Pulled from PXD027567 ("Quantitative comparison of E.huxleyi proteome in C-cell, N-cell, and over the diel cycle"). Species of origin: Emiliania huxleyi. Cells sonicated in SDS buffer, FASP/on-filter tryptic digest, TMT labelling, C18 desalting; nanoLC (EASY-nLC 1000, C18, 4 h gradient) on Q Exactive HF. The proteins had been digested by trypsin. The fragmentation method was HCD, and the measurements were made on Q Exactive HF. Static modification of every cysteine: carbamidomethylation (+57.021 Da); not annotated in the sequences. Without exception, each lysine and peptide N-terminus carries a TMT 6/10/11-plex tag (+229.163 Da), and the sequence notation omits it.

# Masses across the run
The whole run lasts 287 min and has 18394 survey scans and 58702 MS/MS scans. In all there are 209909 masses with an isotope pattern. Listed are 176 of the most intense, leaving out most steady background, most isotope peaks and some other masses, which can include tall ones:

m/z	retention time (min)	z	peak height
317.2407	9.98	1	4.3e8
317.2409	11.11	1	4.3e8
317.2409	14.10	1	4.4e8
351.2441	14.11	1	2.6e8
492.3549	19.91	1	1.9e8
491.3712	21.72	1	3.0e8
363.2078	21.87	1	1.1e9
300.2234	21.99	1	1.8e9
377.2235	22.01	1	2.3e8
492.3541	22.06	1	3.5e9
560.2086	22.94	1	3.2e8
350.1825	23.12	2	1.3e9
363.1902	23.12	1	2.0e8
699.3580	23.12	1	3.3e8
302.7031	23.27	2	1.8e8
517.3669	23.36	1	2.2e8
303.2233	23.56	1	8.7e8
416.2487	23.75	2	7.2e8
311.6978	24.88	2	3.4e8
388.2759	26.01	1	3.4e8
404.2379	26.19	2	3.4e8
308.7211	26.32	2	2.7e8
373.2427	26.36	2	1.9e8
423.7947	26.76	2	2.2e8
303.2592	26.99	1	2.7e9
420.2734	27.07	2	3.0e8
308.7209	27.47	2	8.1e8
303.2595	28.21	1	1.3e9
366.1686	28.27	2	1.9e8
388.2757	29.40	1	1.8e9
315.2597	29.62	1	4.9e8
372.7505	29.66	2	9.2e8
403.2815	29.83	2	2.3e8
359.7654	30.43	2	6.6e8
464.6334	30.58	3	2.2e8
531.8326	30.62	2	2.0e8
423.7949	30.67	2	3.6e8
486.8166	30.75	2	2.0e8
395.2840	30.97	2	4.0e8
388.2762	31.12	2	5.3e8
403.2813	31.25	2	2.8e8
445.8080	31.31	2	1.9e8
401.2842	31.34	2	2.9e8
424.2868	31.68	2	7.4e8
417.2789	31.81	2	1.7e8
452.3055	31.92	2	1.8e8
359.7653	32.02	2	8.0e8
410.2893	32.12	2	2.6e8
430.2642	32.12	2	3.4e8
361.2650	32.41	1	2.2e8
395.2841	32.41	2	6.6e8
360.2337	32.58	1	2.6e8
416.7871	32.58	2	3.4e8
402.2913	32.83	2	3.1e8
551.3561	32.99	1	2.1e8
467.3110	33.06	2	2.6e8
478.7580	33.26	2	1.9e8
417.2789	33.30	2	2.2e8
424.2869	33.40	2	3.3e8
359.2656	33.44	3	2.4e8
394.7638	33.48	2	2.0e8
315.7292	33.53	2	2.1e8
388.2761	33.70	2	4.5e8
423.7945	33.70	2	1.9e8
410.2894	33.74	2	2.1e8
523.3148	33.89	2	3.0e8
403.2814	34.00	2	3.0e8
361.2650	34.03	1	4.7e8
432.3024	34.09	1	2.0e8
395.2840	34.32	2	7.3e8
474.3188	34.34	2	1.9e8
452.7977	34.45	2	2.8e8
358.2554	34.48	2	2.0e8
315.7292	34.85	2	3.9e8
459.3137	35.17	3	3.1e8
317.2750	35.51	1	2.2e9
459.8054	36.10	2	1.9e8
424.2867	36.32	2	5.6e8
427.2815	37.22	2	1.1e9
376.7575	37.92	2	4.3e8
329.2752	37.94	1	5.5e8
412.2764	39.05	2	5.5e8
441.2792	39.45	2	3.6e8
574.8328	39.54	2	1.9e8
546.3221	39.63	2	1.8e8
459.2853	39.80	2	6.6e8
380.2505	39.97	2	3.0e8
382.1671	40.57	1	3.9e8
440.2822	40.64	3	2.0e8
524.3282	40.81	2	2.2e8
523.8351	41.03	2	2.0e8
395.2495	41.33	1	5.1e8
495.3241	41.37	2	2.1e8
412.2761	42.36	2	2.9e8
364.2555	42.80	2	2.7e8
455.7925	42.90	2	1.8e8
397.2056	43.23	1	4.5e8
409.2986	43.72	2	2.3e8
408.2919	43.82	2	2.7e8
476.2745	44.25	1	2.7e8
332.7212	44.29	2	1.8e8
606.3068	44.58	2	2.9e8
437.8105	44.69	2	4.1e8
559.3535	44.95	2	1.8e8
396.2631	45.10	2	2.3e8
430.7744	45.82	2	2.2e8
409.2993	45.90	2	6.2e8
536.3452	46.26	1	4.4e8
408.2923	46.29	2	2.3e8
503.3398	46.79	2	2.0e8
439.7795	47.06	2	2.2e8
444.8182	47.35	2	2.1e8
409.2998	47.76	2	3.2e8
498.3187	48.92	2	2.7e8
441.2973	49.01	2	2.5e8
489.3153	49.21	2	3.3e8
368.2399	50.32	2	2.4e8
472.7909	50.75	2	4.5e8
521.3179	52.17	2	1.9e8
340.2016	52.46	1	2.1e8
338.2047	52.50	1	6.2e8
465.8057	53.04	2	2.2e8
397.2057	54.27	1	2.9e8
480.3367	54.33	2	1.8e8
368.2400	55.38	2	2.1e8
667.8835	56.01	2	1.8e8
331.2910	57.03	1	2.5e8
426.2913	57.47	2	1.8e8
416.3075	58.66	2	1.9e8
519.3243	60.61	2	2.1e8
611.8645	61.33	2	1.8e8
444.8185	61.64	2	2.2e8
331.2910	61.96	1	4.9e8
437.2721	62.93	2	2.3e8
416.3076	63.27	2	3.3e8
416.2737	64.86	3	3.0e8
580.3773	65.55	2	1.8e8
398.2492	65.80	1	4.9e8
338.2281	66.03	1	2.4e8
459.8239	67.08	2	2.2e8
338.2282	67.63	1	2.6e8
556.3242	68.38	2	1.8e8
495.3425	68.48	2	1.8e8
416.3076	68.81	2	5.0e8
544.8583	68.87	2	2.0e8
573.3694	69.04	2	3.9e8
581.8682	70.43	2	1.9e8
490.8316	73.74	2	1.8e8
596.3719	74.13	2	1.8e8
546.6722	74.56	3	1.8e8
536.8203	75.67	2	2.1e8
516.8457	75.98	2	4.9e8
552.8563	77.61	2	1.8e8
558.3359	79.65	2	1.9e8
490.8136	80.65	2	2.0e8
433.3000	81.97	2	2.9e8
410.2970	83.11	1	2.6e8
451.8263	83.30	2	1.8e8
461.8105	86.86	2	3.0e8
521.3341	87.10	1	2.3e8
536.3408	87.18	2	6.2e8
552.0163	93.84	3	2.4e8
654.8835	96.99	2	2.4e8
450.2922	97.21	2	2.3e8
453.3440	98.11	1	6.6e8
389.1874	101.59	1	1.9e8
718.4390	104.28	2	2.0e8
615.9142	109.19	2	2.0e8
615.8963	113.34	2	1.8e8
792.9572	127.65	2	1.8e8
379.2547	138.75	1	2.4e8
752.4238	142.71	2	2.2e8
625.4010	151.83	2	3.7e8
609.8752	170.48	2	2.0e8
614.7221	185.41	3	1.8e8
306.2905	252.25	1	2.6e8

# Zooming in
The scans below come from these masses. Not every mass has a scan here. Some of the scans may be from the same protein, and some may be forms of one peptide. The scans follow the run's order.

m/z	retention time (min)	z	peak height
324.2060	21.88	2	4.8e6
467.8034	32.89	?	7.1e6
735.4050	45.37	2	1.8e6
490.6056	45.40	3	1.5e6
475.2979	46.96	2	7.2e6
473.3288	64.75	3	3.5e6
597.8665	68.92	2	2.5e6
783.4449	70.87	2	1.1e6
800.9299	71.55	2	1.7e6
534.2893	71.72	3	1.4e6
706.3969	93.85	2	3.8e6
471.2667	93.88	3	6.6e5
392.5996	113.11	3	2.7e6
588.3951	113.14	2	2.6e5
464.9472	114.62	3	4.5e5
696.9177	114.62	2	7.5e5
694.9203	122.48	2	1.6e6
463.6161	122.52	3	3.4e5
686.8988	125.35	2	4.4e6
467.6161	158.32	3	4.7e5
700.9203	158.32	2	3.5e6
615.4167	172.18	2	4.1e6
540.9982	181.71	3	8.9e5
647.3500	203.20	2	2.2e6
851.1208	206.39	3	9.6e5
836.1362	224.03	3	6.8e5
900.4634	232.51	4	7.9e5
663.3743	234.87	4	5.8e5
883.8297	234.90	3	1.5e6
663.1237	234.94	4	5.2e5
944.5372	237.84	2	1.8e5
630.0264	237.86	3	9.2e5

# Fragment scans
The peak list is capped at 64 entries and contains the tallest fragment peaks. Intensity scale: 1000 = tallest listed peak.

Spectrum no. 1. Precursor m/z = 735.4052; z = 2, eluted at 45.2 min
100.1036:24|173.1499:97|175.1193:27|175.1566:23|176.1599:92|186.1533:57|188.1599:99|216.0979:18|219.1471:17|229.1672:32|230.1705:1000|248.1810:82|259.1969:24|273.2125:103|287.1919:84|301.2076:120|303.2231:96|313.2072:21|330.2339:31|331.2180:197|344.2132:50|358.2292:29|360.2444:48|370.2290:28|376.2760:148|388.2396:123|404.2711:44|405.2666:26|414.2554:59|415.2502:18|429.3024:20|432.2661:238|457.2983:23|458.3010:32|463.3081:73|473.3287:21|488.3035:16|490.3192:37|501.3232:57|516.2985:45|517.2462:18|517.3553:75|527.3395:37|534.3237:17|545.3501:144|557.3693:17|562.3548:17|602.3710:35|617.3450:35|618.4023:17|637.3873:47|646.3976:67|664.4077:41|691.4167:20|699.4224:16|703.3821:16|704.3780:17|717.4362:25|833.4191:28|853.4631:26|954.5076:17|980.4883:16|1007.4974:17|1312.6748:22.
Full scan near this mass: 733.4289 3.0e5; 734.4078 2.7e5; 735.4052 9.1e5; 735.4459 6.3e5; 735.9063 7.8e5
Annotated peaks: 376.28: y1 +K; 490.32: y2 +N; 637.39: y3 +F; 853.46: y5 +SE; 954.51: y6 +T; 301.21: b1 +A; 388.24: b2 +S; 516.30: b3 +Q; 617.35: b4 +T; 704.38: b5 +S; 833.42: b6 +E; 980.49: b7 +F; 370.23: b2-H2O; 273.21: a1; 360.24: a2; 488.30: a3; 230.17: tag ion
Hits:
#1 ASQTSEFNK	almost certain, 99%

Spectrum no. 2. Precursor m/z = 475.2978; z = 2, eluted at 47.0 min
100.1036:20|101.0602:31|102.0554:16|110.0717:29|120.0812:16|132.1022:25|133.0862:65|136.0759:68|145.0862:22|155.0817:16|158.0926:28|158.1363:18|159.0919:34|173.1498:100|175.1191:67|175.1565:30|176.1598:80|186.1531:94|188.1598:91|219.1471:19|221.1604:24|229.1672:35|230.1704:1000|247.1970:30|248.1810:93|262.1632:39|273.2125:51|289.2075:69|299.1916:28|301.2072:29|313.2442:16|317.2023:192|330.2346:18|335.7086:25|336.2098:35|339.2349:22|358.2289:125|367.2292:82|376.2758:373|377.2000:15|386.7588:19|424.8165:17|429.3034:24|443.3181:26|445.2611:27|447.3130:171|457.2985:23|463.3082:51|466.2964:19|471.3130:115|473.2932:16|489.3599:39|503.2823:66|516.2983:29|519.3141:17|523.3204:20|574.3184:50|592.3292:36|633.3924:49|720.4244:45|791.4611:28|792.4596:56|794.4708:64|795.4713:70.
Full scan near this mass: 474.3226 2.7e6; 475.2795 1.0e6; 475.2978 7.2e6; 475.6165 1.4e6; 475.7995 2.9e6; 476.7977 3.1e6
Annotated peaks: nothing assigned
Hits: unknown

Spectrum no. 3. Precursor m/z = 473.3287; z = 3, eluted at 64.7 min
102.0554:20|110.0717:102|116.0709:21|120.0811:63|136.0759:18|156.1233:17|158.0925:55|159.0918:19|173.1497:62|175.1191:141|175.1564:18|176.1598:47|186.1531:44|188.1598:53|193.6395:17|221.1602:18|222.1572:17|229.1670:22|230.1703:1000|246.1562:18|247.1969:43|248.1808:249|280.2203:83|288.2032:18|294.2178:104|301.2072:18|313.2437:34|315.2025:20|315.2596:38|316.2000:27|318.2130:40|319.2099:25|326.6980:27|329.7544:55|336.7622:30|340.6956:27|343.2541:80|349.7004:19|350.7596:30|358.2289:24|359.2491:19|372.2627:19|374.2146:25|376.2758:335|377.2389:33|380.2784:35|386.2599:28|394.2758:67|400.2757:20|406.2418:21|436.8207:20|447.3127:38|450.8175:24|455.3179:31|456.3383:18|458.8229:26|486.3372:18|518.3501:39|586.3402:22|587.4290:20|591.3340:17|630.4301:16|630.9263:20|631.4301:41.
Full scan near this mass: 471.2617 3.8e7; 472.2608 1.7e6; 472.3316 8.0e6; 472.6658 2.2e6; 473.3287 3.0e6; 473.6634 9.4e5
Annotated peaks: 376.28: y1 +K; 447.31: y2 +A; 518.35: y3 +A; 631.43: y4 +L; 587.43: b1 +K; 294.22: b1(2+); 394.28: b3(2+) +VT; 450.82: b4(2+) +L; 486.34: b5(2+) +A; 359.25: y1-NH3; 358.23: y5-NH3(2+); 230.17: tag ion
Hits:
#1 KVTLAAK	almost certain, 98%

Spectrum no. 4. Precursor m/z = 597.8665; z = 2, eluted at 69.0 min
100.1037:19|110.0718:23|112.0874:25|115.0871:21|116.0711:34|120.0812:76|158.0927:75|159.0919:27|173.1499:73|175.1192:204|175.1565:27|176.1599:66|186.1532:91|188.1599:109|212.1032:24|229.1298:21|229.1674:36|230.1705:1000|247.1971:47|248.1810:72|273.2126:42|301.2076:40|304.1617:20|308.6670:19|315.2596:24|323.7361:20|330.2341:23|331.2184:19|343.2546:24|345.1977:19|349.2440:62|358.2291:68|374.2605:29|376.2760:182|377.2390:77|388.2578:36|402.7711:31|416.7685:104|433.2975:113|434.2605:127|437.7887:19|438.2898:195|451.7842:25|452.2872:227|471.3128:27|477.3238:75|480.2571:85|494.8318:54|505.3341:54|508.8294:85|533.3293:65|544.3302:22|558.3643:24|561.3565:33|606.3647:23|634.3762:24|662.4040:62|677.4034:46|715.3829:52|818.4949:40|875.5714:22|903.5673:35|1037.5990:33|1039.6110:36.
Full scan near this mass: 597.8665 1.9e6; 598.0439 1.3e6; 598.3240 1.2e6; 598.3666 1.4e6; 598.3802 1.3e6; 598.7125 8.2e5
Annotated peaks: 376.28: y1 +K; 433.30: y2 +G; 561.36: y3 +Q; 662.40: y4 +T; 818.49: y6 +GV; 377.24: b1 +F; 434.26: b2 +G; 533.33: b3 +V; 634.38: b4 +T; 544.33: y3-NH3; 349.24: a1; 505.33: a3; 120.08: imm(F); 230.17: tag ion
Hits:
#1 FGVTQGK	highly likely, 90%

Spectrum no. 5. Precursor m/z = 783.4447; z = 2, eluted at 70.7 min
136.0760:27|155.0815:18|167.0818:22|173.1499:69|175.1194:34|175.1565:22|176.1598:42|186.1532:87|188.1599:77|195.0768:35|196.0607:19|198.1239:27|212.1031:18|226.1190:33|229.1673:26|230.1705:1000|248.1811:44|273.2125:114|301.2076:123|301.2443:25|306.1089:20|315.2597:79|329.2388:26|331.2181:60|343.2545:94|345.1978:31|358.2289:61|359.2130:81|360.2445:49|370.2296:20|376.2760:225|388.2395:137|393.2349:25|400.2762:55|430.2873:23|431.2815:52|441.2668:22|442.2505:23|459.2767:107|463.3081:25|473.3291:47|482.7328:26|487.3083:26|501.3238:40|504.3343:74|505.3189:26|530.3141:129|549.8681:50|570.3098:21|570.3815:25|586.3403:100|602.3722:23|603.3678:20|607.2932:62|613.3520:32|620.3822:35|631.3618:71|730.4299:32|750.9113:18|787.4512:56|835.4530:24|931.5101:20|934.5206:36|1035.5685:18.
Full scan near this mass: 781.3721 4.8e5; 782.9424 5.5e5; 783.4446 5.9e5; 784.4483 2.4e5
Annotated peaks: 376.28: y1 +K; 504.33: y2 +Q; 730.43: y4 +PE; 787.45: y5 +G; 934.52: y6 +F; 1035.57: y7 +T; 301.21: b1 +A; 388.24: b2 +S; 459.28: b3 +A; 530.31: b4 +A; 631.36: b5 +T; 835.45: b7 +FG; 487.31: y2-NH3; 370.23: b2-H2O; 441.27: b3-H2O; 613.35: b5-H2O; 273.21: a1; 360.24: a2; 431.28: a3; 603.37: a5; 230.17: tag ion
Hits:
#1 ASAATFGPEQK via the M+1 peak	almost certain, 99%

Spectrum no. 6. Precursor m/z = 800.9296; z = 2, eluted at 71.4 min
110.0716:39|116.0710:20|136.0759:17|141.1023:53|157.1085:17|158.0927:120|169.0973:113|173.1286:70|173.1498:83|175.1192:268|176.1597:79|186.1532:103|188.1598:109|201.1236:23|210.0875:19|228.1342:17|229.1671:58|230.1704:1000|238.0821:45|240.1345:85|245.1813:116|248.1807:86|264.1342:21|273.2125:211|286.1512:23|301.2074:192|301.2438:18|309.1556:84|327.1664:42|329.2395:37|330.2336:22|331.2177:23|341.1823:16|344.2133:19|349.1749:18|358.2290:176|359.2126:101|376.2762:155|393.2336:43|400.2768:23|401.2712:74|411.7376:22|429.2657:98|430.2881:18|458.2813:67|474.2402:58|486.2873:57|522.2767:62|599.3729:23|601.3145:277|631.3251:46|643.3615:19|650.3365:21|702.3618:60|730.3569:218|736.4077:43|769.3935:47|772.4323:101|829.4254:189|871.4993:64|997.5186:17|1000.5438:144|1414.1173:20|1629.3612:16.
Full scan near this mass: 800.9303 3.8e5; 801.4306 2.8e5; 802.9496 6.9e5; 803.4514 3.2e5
Annotated peaks: 175.12: y1 +R; 772.43: y8; 871.50: y9 +V; 1000.54: y10 +E; 301.21: b1 +A; 358.23: b2 +G; 429.27: b3 +A; 486.29: b4 +G; 601.31: b5 +D; 730.36: b6 +E; 829.43: b7 +V; 997.52: b9 +PA; 157.11: y1-H2O; 158.09: y1-NH3; 273.21: a1; 330.23: a2; 401.27: a3; 702.36: a6; 141.10: internal PA-CO; 169.10: internal PA; 173.13: internal SL-CO; 201.12: internal SL; 240.13: internal PAA; 327.17: internal PAAS; 230.17: tag ion
Hits:
#1 AGAGDEVPAASASLR	almost certain, 99%

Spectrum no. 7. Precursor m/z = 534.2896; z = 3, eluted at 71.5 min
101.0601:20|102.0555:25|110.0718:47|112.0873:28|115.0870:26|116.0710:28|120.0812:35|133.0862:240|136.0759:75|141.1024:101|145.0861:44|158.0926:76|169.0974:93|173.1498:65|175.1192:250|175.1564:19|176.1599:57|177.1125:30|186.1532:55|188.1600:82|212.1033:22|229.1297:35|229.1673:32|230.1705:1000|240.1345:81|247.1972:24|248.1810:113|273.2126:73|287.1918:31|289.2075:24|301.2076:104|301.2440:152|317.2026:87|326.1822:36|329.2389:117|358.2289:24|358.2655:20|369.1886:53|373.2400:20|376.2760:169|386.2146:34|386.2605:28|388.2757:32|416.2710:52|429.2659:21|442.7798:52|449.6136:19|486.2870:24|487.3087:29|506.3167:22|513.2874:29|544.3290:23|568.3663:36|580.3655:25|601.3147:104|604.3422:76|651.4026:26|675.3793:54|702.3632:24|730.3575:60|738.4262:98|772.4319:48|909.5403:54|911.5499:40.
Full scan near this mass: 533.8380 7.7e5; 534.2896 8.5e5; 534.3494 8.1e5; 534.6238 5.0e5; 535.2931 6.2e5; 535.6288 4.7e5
The same neutral mass as scan 6, at another charge and at about the same time. Recurring here: scan 6's b1, b2, b3, b4, b5, b6, y1 and y8.
Annotated peaks: 175.12: y1 +R; 604.34: y6; 675.38: y7 +A; 772.43: y8 +P; 301.21: b1 +A; 358.23: b2 +G; 429.27: b3 +A; 486.29: b4 +G; 601.31: b5 +D; 730.36: b6 +E; 158.09: y1-NH3; 273.21: a1; 702.36: a6; 102.06: imm(E); 112.09: imm(R-NH3); 230.17: tag ion
Hits:
#1 AGAGDEVPAASASLR	almost certain, 99%

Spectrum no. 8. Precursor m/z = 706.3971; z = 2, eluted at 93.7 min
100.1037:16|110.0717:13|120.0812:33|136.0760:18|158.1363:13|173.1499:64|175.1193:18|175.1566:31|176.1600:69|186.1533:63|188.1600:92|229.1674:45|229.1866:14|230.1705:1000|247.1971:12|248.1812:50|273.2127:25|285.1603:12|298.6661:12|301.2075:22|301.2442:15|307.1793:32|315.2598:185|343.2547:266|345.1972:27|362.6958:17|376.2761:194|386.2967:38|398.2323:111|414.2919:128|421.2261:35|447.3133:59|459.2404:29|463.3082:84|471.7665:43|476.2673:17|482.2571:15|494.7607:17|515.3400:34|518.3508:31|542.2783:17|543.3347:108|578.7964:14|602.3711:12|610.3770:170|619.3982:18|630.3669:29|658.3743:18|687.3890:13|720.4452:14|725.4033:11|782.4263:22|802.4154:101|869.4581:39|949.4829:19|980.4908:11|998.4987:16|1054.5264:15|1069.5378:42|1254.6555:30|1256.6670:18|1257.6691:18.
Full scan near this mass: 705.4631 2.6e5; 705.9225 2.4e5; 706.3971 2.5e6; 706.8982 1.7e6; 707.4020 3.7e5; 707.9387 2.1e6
Annotated peaks: 376.28: y1 +K; 463.31: y2 +S; 610.38: y3 +F; 725.40: y4 +D; 782.43: y5 +G; 869.46: y6 +S; 998.50: y7 +E; 1069.54: y8 +A; 343.25: b1 +L; 414.29: b2 +A; 543.33: b3 +E; 630.37: b4 +S; 687.39: b5 +G; 802.42: b6 +D; 949.48: b7 +F; 980.49: y7-H2O; 315.26: a1; 386.30: a2; 515.34: a3; 602.37: a4; 120.08: imm(F); 230.17: tag ion
Hits:
#1 LAESGDFSK	almost certain, 99%

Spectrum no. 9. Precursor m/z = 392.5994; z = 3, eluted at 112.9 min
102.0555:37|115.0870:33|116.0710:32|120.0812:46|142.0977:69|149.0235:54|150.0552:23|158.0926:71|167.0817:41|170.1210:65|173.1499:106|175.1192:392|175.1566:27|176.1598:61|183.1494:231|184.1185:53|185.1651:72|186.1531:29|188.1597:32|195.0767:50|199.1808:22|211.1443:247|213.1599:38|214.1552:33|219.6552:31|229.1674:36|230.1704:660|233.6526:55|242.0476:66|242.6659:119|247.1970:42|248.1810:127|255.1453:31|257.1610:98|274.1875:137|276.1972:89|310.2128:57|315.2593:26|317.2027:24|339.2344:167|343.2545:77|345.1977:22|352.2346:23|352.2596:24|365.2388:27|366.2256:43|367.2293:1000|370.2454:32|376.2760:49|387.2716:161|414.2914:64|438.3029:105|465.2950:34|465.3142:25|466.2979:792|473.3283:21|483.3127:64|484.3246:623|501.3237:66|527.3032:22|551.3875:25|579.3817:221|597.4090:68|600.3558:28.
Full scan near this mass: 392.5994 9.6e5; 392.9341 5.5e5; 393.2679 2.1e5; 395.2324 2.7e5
Annotated peaks: 175.12: y1 +R; 274.19: y2 +V; 387.27: y3 +L; 484.32: y4 +P; 242.67: y4(2+); 597.41: y5 +L; 367.23: b1 +H; 184.12: b1(2+); 466.30: b2 +V; 233.65: b2(2+); 579.38: b3 +L; 158.09: y1-NH3; 257.16: y2-NH3; 370.25: y3-NH3; 339.23: a1; 438.30: a2; 551.39: a3; 183.15: internal LP-CO; 185.17: internal VL-CO; 211.14: internal LP; 213.16: internal VL; 310.21: internal PLV; 230.17: tag ion
Hits:
#1 HVLLPLVR	almost certain, 99%

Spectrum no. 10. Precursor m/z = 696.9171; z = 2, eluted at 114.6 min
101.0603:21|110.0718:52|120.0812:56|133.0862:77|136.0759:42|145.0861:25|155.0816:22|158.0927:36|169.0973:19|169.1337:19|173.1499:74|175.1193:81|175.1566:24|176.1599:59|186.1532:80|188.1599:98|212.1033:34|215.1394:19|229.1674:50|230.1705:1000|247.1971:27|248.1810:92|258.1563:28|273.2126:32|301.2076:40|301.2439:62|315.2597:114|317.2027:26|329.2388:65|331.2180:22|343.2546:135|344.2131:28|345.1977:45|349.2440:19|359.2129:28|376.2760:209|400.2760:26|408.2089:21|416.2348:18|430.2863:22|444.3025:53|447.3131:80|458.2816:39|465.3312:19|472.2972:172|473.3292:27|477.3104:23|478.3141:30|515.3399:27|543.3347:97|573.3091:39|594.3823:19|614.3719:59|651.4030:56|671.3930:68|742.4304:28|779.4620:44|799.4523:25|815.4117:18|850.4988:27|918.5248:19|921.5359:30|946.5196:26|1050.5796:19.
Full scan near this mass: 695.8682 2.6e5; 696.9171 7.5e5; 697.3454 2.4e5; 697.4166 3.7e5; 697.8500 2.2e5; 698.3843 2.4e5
Annotated peaks: 376.28: y1 +K; 447.31: y2 +A; 594.38: y3 +F; 651.40: y4 +G; 779.46: y6 +GA; 850.50: y7 +A; 921.54: y8 +A; 1050.58: y9 +E; 343.25: b1 +L; 472.30: b2 +E; 543.33: b3 +A; 614.37: b4 +A; 671.39: b5 +G; 742.43: b6 +A; 799.45: b7 +G; 946.52: b8 +F; 430.29: y2-NH3; 315.26: a1; 444.30: a2; 515.34: a3; 918.52: a8; 120.08: imm(F); 230.17: tag ion
Hits:
#1 LEAAGAGFAK	almost certain, 99%

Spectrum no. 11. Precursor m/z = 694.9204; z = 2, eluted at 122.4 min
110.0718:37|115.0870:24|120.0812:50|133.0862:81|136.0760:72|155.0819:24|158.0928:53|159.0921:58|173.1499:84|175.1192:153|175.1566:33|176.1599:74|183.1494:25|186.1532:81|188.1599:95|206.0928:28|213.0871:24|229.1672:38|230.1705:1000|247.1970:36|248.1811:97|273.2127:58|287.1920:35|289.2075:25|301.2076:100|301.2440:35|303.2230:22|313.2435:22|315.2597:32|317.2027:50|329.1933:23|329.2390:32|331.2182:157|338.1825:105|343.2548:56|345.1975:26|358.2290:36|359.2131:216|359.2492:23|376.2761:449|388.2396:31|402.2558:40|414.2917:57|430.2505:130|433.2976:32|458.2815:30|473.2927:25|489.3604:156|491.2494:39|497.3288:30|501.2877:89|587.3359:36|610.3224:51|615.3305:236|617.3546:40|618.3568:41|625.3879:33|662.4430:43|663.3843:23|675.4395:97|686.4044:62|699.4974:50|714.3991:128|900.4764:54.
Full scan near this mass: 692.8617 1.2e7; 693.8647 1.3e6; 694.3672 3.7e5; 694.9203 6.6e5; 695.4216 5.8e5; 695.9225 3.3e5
Annotated peaks: 376.28: y1 +K; 489.36: y2 +I; 675.44: y3 +W; 359.21: b1 +E; 430.25: b2 +A; 501.29: b3 +A; 615.33: b4 +N; 714.40: b5 +V; 900.48: b6 +W; 359.25: y1-NH3; 331.22: a1; 402.26: a2; 473.29: a3; 587.34: a4; 686.40: precursor-NH3(2+); 159.09: imm(W); 230.17: tag ion
Hits:
#1 EAANVWIK	almost certain, 99%

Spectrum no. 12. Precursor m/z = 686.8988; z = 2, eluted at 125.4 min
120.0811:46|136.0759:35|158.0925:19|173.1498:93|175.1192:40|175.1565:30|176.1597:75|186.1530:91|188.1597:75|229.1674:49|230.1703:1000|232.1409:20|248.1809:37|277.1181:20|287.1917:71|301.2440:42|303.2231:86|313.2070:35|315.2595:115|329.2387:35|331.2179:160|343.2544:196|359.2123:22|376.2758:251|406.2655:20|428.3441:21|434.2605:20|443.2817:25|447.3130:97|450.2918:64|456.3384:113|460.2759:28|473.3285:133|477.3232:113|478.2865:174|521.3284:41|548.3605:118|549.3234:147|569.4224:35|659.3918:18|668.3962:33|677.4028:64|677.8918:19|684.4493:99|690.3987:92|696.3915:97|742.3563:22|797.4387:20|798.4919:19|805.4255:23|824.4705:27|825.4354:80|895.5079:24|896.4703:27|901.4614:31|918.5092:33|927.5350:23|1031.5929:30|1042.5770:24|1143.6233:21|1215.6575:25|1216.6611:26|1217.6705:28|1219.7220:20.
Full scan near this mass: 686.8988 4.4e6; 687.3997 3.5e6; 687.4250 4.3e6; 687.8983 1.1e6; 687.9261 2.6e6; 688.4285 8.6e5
Annotated peaks: 376.28: y1 +K; 477.32: y2 +T; 548.36: y3 +A; 677.40: y4 +E; 824.47: y5 +F; 895.51: y6 +A; 1042.58: y7 +F; 331.22: b1 +T; 478.29: b2 +F; 549.32: b3 +A; 696.39: b4 +F; 825.44: b5 +E; 896.47: b6 +A; 659.39: y4-H2O; 460.28: b2-H2O; 303.22: a1; 450.29: a2; 521.33: a3; 668.40: a4; 797.44: a5; 677.89: precursor-H2O(2+); 120.08: imm(F); 230.17: tag ion
Hits:
#1 TFAFEATK	almost certain, 99%
Another precursor seems to contribute: LLLDNEAK, 2+, precursor 687.43. Ions: 447.31: y2; 456.34: b2; 569.42: b3; 684.45: b4; 690.40: y4; 798.49: b5; 805.43: y5; 918.51: y6; 927.54: b6; 1031.59: y7

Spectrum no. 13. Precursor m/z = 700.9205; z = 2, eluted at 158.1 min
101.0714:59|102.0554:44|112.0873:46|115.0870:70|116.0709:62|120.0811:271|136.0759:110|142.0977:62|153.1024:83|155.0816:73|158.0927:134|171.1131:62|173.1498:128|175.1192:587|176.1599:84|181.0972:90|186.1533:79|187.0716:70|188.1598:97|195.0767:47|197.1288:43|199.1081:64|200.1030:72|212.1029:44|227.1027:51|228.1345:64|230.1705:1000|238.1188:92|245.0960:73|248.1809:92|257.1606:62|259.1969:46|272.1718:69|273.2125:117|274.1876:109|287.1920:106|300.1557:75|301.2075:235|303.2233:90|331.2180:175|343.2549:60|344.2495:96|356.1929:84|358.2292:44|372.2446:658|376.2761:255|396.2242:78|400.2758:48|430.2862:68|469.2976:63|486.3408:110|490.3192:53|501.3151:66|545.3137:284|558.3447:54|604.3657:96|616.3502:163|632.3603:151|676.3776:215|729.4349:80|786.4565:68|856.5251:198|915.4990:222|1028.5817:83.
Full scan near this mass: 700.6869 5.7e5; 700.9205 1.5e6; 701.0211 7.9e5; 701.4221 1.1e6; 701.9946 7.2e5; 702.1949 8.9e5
Annotated peaks: 175.12: y1 +R; 274.19: y2 +V; 486.34: y4 +IV; 856.53: y8; 331.22: b1 +T; 430.29: b2 +V; 545.31: b3 +D; 616.35: b4 +A; 729.43: b5 +L; 786.46: b6 +G; 915.50: b7 +E; 1028.58: b8 +I; 158.09: y1-NH3; 257.16: y2-NH3; 303.22: a1; 300.16: internal DAL; 102.06: imm(E); 112.09: imm(R-NH3); 230.17: tag ion
Hits:
#1 TVDALGEIVVR	almost certain, 99%

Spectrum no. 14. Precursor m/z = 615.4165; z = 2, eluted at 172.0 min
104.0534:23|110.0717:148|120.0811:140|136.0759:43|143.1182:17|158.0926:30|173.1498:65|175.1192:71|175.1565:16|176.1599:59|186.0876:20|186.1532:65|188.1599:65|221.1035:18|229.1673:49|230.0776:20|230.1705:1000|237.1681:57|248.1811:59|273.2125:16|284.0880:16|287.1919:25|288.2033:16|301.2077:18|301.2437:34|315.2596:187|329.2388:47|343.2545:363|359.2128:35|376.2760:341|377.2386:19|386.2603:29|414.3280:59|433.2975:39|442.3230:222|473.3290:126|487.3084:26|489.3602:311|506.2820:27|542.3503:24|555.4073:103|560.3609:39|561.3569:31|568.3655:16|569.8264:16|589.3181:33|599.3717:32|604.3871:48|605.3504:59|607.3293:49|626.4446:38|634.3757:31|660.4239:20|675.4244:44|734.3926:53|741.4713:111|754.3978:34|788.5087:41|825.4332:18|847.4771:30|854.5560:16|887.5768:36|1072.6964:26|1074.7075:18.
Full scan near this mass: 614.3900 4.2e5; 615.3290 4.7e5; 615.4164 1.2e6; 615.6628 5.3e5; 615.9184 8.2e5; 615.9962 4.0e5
Annotated peaks: 376.28: y1 +K; 489.36: y2 +L; 604.39: y3 +D; 675.42: y4 +A; 788.51: y5 +L; 887.58: y6 +V; 343.25: b1 +L; 442.32: b2 +V; 555.41: b3 +L; 626.44: b4 +A; 741.47: b5 +D; 854.56: b6 +L; 315.26: a1; 414.33: a2; 230.17: tag ion
Hits:
#1 LVLADLK	almost certain, 99%

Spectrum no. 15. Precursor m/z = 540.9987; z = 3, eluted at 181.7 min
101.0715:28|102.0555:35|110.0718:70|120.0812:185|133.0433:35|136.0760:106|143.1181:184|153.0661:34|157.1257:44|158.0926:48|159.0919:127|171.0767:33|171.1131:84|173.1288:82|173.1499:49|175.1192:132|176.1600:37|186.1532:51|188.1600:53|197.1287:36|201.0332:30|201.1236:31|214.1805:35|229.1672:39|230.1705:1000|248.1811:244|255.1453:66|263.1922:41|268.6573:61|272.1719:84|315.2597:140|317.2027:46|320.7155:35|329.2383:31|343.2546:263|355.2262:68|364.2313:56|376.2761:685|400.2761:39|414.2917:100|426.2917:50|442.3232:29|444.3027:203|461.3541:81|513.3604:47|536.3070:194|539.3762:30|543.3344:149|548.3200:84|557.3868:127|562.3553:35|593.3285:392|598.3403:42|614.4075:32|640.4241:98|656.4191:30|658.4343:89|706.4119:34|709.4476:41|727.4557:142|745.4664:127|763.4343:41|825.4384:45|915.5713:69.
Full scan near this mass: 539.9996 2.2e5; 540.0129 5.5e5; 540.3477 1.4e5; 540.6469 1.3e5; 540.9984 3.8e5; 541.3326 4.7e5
Annotated peaks: 376.28: y1 +K; 536.31: y2 +C; 268.66: y2(2+); 593.33: y3 +G; 706.41: y4 +L; 763.43: y5 +G; 343.25: b1 +I; 444.30: b2 +T; 557.39: b3 +L; 658.43: b4 +T; 745.47: b5 +S; 915.57: b7 +IG; 426.29: b2-H2O; 539.38: b3-H2O; 640.42: b4-H2O; 727.46: b5-H2O; 315.26: a1; 143.12: internal IG-CO; 171.11: internal IG; 173.13: internal SI-CO; 201.12: internal SI; 133.04: imm(C(cam)); 230.17: tag ion
Hits:
#1 ITLTSIGLGCK	almost certain, 99%

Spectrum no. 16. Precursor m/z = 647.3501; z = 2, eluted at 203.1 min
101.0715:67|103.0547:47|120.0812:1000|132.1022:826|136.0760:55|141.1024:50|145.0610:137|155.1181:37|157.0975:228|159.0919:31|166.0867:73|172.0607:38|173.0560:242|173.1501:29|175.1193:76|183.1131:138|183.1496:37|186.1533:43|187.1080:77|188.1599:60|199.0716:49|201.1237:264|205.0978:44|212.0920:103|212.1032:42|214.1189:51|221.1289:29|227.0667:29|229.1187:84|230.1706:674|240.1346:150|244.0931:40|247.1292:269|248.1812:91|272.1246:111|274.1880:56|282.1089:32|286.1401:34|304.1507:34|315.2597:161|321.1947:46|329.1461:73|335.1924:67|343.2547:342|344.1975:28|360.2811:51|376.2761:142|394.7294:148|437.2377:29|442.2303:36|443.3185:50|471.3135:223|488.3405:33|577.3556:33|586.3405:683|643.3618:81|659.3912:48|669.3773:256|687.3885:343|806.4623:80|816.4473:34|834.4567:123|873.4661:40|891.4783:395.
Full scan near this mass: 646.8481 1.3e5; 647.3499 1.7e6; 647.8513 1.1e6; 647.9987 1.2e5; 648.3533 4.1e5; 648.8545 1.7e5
Annotated peaks: 132.10: y1 +L; 247.13: y2 +D; 304.15: y3 +G; 343.25: b1 +L; 471.31: b2 +Q; 586.34: b3 +D; 687.39: b4 +T; 834.46: b5 +F; 891.48: b6 +G; 229.12: y2-H2O; 286.14: y3-H2O; 442.23: y5-H2O; 669.38: b4-H2O; 816.45: b5-H2O; 873.47: b6-H2O; 315.26: a1; 443.32: a2; 659.39: a4; 806.46: a5; 145.06: internal GD-CO; 157.10: internal GV; 173.06: internal GD; 205.10: internal FG; 214.12: internal GVG; 244.09: internal QD; 272.12: internal VGD; 329.15: internal GVGD; 101.07: imm(Q); 120.08: imm(F); 230.17: tag ion
Hits:
#1 LQDTFGVGDL	almost certain, 99%

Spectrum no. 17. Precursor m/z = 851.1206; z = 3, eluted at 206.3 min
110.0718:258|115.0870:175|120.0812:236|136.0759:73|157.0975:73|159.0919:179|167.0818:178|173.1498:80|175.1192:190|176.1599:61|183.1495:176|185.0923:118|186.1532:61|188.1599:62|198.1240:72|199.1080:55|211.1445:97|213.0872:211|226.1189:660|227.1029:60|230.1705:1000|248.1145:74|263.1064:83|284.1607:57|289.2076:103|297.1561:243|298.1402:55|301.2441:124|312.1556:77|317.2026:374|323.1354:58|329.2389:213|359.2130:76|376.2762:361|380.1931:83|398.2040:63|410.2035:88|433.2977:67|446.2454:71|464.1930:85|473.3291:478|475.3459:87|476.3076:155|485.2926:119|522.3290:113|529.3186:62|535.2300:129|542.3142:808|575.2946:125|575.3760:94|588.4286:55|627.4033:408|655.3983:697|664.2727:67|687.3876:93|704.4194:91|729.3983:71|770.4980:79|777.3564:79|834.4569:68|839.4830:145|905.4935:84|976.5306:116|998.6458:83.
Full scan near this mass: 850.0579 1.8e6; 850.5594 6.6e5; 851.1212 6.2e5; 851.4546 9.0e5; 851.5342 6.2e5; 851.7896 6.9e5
Annotated peaks: 175.12: y1 +R; 464.19: y3 +CE; 535.23: y4 +A; 664.27: y5 +E; 777.36: y6 +L; 317.20: b1 +S; 485.29: b3 +PA; 542.31: b4 +G; 655.40: b5 +I; 839.48: b7 +PS; 289.21: a1; 627.40: a5; 226.12: internal PAG; 297.16: internal PQA; 398.20: internal PQAT; 410.20: internal PSPQ; 230.17: tag ion
Hits:
#1 SPAGIPSPQATPLTNLLEACER	highly likely, 90%
Another precursor seems to contribute: VFVEPEALIVK, 2+, precursor 851.53. Ions: 376.28: y1; 475.35: y2; 476.31: b2; 575.38: b3; 588.43: y3; 704.42: b4; 998.65: y7

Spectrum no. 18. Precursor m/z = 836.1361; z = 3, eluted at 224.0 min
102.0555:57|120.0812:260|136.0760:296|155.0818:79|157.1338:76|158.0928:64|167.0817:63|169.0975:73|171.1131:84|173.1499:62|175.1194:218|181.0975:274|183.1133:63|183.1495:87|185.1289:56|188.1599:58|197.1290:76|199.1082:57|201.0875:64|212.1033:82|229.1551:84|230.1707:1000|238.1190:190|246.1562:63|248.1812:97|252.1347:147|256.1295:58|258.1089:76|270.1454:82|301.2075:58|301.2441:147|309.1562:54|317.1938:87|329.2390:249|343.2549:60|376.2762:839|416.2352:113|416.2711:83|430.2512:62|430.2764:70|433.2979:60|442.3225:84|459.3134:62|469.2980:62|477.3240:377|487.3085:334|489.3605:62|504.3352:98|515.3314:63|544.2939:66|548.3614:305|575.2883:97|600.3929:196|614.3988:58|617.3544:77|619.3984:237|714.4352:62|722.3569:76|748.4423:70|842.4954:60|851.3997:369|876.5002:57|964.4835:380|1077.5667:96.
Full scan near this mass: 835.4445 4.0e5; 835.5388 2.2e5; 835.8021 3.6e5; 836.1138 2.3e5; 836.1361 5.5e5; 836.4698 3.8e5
Annotated peaks: 376.28: y1 +K; 477.32: y2 +T; 548.36: y3 +A; 619.40: y4 +A; 748.44: y5 +E; 876.50: y6 +Q; 575.29: b3 +DTE; 722.36: b4 +F; 851.40: b5 +E; 964.48: b6 +L; 1077.57: b7 +I; 459.31: y2-H2O; 238.12: internal GPT-H2O; 252.13: internal PTA-H2O; 256.13: internal GPT; 270.15: internal PTA; 102.06: imm(E); 120.08: imm(F); 230.17: tag ion
Hits:
#1 DTEFELILGPTAIQEAATK via the M+1 peak	almost certain, 99%

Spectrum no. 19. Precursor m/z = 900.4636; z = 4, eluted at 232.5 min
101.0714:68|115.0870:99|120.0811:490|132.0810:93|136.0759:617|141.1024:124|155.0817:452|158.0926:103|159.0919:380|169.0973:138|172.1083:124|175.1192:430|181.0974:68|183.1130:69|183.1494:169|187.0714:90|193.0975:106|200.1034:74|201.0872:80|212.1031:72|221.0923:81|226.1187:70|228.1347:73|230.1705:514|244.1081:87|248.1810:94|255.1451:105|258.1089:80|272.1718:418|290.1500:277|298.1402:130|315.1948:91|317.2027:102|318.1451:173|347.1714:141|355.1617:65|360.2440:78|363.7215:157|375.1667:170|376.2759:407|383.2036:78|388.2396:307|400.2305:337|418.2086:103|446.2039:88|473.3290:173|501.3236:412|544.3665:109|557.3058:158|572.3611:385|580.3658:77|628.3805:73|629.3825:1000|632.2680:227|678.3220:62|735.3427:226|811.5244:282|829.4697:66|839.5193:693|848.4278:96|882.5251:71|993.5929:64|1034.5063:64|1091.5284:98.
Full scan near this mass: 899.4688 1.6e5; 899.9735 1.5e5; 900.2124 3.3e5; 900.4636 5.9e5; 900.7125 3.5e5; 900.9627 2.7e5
Annotated peaks: 175.12: y1 +R; 272.17: y2 +P; 400.23: y3 +Q; 678.32: y5 +YD; 735.34: y6 +G; 848.43: y7 +I; 1034.51: y8 +W; 1091.53: y9 +G; 317.20: b1 +S; 388.24: b2 +A; 501.32: b3 +L; 572.36: b4 +A; 629.38: b5 +G; 839.52: b7 +PL; 993.59: b9 +PG; 158.09: y1-NH3; 255.15: y2-NH3; 383.20: y3-NH3; 360.24: a2; 473.33: a3; 544.37: a4; 811.52: a7; 141.10: internal PA-CO; 155.08: internal GP; 169.10: internal PA; 172.11: internal AQ-CO; 187.07: internal AD; 193.10: internal GY-CO; 200.10: internal AQ; 201.09: internal AE; 221.09: internal GY; 226.12: internal QP; 228.13: internal QV; 244.11: internal GW; 258.11: internal AAD; 298.14: internal PAE; 318.15: internal PGY; 355.16: internal AADP; 375.17: internal PGYG; 446.20: internal PGYGA; 101.07: imm(Q); 136.08: imm(Y); 159.09: imm(W); 230.17: tag ion
Hits:
#1 SALAGPLPGYGAADPAEGEAAQVALGWIGYDQPR via the M+1 peak	highly likely, 90%

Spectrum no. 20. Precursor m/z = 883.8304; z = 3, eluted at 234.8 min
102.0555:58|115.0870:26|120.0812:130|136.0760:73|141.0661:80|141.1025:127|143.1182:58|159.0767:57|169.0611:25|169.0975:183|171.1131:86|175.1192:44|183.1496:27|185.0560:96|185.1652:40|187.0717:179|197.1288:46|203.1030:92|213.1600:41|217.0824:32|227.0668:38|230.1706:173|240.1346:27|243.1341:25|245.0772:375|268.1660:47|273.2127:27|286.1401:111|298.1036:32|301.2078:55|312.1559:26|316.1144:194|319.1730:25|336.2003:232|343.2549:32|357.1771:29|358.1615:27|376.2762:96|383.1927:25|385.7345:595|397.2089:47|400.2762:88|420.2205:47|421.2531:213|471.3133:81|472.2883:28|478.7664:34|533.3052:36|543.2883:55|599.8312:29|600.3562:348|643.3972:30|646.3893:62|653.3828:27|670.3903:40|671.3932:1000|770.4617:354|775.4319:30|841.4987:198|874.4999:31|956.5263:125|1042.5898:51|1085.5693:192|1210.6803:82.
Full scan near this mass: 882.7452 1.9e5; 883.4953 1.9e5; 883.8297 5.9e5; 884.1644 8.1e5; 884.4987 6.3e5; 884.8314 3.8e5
Annotated peaks: 175.12: y1 +R; 319.17: y3 +SG; 420.22: y4 +T; 533.31: y5 +I; 646.39: y6 +I; 775.43: y7 +E; 874.50: y8 +V; 1042.59: y10 +PA; 1210.68: y12 +PA; 301.21: b1 +A; 400.28: b2 +V; 471.31: b3 +A; 600.36: b4 +E; 671.39: b5 +A; 770.46: b6 +V; 841.50: b7 +A; 956.53: b8 +D; 1085.57: b9 +E; 653.38: b5-H2O; 273.21: a1; 643.40: a5; 141.10: internal AP-CO; 143.12: internal VA-CO; 159.08: internal AD-CO; 169.10: internal AP; 171.11: internal VA; 185.17: internal LV-CO; 187.07: internal AD; 213.16: internal LV; 217.08: internal DE-CO; 227.07: internal DE-H2O; 240.13: internal AAP; 243.13: internal EL; 245.08: internal DE; 268.17: internal PAV; 286.14: internal VAD; 298.10: internal ADE-H2O; 316.11: internal ADE; 357.18: internal AVAD; 358.16: internal DEL; 397.21: internal PAVE; 102.06: imm(E); 230.17: tag ion
Hits:
#1 AVAEAVADELVAAPAPAVEIITSGR	almost certain, 99%

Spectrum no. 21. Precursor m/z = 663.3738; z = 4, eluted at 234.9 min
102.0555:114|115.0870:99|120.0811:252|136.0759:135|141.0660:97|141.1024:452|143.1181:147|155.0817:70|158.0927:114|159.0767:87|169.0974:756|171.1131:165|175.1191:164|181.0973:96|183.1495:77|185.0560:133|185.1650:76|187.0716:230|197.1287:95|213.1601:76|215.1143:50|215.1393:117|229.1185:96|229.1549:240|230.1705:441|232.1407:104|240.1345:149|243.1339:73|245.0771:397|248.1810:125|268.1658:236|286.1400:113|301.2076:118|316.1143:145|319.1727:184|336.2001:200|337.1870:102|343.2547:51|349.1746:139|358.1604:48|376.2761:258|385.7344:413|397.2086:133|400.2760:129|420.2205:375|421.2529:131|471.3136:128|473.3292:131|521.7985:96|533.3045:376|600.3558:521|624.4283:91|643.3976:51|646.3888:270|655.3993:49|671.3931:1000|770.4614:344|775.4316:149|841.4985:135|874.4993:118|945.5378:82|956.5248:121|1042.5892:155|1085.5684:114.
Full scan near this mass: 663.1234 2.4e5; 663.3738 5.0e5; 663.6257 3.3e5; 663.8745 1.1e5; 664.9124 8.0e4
Annotated peaks: 175.12: y1 +R; 232.14: y2 +G; 319.17: y3 +S; 420.22: y4 +T; 533.30: y5 +I; 646.39: y6 +I; 775.43: y7 +E; 874.50: y8 +V; 945.54: y9 +A; 1042.59: y10 +P; 521.80: y10(2+); 301.21: b1 +A; 400.28: b2 +V; 471.31: b3 +A; 600.36: b4 +E; 671.39: b5 +A; 770.46: b6 +V; 841.50: b7 +A; 956.52: b8 +D; 1085.57: b9 +E; 158.09: y1-NH3; 215.11: y2-NH3; 643.40: a5; 141.10: internal AP-CO; 143.12: internal VA-CO; 159.08: internal AD-CO; 169.10: internal AP; 171.11: internal VA; 185.17: internal LV-CO; 187.07: internal AD; 197.13: internal IT-H2O; 213.16: internal LV; 215.14: internal IT; 229.12: internal VE; 240.13: internal AAP; 243.13: internal EL; 245.08: internal DE; 268.17: internal PAV; 286.14: internal VAD; 316.11: internal ADE; 337.19: internal APAP; 358.16: internal DEL; 397.21: internal PAVE; 102.06: imm(E); 230.17: tag ion
Hits:
#1 AVAEAVADELVAAPAPAVEIITSGR via the M+1 peak	almost certain, 99%

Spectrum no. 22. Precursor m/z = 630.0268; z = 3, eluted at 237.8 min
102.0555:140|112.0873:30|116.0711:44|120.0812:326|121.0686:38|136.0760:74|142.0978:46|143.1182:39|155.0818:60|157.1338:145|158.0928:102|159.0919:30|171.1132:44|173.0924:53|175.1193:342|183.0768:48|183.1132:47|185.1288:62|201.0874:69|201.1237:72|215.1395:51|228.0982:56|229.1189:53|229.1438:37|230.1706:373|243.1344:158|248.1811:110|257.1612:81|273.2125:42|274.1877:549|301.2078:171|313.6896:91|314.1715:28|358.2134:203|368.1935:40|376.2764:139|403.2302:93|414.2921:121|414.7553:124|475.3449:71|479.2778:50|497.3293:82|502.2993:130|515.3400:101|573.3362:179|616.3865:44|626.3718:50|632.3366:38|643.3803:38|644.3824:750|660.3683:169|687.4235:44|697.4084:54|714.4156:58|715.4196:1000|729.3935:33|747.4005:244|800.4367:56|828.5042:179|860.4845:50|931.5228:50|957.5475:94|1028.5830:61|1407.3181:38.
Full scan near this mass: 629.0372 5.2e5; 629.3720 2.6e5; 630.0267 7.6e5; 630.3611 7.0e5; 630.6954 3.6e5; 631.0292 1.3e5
Annotated peaks: 175.12: y1 +R; 274.19: y2 +V; 403.23: y3 +E; 502.30: y4 +V; 573.34: y5 +A; 660.37: y6 +S; 747.40: y7 +S; 860.48: y8 +L; 931.52: y9 +A; 301.21: b1 +A; 414.29: b2 +L; 515.34: b3 +T; 644.38: b4 +E; 715.42: b5 +A; 828.50: b6 +I; 957.55: b7 +E; 1028.58: b8 +A; 158.09: y1-NH3; 257.16: y2-NH3; 729.39: y7-H2O; 497.33: b3-H2O; 626.37: b4-H2O; 697.41: b5-H2O; 273.21: a1; 616.39: a4; 687.42: a5; 143.12: internal AV-CO; 157.13: internal AI-CO; 171.11: internal AV; 173.09: internal EA-CO; 183.08: internal EA-H2O; 183.11: internal LS-H2O; 185.13: internal AI; 201.09: internal EA; 201.12: internal LS; 215.14: internal LT; 229.12: internal VE; 243.13: internal IE; 314.17: internal EAI; 102.06: imm(E); 112.09: imm(R-NH3); 230.17: tag ion
Hits:
#1 ALTEAIEALSSAVEVR	almost certain, 99%

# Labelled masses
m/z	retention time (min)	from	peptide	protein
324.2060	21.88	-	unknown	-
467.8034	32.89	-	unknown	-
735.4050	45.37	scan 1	ASQTSEFNK	Uncharacterized protein (A0A7S3WMX2)
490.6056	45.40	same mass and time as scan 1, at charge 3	ASQTSEFNK	Uncharacterized protein (A0A7S3WMX2)
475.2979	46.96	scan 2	unknown	-
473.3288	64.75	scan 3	KVTLAAK	Uncharacterized protein (R1B5N2)
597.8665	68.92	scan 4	FGVTQGK	Uncharacterized protein (R1B5N2)
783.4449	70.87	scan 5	ASAATFGPEQK via the M+1 peak	Uncharacterized protein (R1B5N2)
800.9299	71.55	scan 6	AGAGDEVPAASASLR	Uncharacterized protein (A0A7S3WMX2)
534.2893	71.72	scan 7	AGAGDEVPAASASLR	Uncharacterized protein (A0A7S3WMX2)
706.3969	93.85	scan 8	LAESGDFSK	Uncharacterized protein (A0A7S3WMX2)
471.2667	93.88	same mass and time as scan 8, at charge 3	LAESGDFSK	Uncharacterized protein (A0A7S3WMX2)
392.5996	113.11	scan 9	HVLLPLVR	VWFA domain-containing protein (A0A7S3WC14)
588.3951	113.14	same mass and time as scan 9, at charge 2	HVLLPLVR	VWFA domain-containing protein (A0A7S3WC14)
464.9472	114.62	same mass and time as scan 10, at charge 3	LEAAGAGFAK	SET domain-containing protein (R1DPX8)
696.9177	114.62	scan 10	LEAAGAGFAK	SET domain-containing protein (R1DPX8)
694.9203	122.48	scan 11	EAANVWIK	Uncharacterized protein (R1B5N2)
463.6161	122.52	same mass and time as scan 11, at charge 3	EAANVWIK	Uncharacterized protein (R1B5N2)
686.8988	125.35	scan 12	TFAFEATK	VWFA domain-containing protein (A0A7S3WC14)
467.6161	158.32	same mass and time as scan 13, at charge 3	TVDALGEIVVR	VWFA domain-containing protein (A0A7S3WC14)
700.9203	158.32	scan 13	TVDALGEIVVR	VWFA domain-containing protein (A0A7S3WC14)
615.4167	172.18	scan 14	LVLADLK	Uncharacterized protein (A0A7S3WMX2)
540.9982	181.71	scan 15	ITLTSIGLGCK	VWFA domain-containing protein (A0A7S3WC14)
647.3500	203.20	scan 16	LQDTFGVGDL	Uncharacterized protein (A0A7S3WMX2)
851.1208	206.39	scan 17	SPAGIPSPQATPLTNLLEACER	VWFA domain-containing protein (A0A7S3WC14)
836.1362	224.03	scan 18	DTEFELILGPTAIQEAATK via the M+1 peak	Uncharacterized protein (R1B5N2)
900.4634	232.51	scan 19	SALAGPLPGYGAADPAEGEAAQVALGWIGYDQPR via the M+1 peak	VWFA domain-containing protein (A0A7S3WC14)
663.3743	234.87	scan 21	AVAEAVADELVAAPAPAVEIITSGR via the M+1 peak	Uncharacterized protein (R1B5N2)
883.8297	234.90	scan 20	AVAEAVADELVAAPAPAVEIITSGR	Uncharacterized protein (R1B5N2)
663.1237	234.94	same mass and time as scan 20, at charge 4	AVAEAVADELVAAPAPAVEIITSGR	Uncharacterized protein (R1B5N2)
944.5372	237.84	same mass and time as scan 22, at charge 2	ALTEAIEALSSAVEVR	Uncharacterized protein (R1B5N2)
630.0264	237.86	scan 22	ALTEAIEALSSAVEVR	Uncharacterized protein (R1B5N2)

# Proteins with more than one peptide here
- Scans 1, 6, 7, 8, 14 and 16: 5 peptides of Uncharacterized protein (EHUX00137_LOCUS27923, A0A7S3WMX2). These scans cover residues 98-115, 153-159, 167-181 and 195-204 of its 204 residues.
- Scans 3, 4, 5, 11, 18, 20, 21 and 22: 7 peptides of Uncharacterized protein (EMIHUDRAFT_439197, R1B5N2). These scans cover residues 54-60, 62-68, 110-125, 131-149, 152-170 and 232-256 of its 273 residues.
- Scans 9, 12, 13, 15, 17 and 19: 6 peptides of VWFA domain-containing protein (EHUX00137_LOCUS17151, A0A7S3WC14). These scans cover residues 53-60, 225-235, 293-334 and 378-410 of its 729 residues.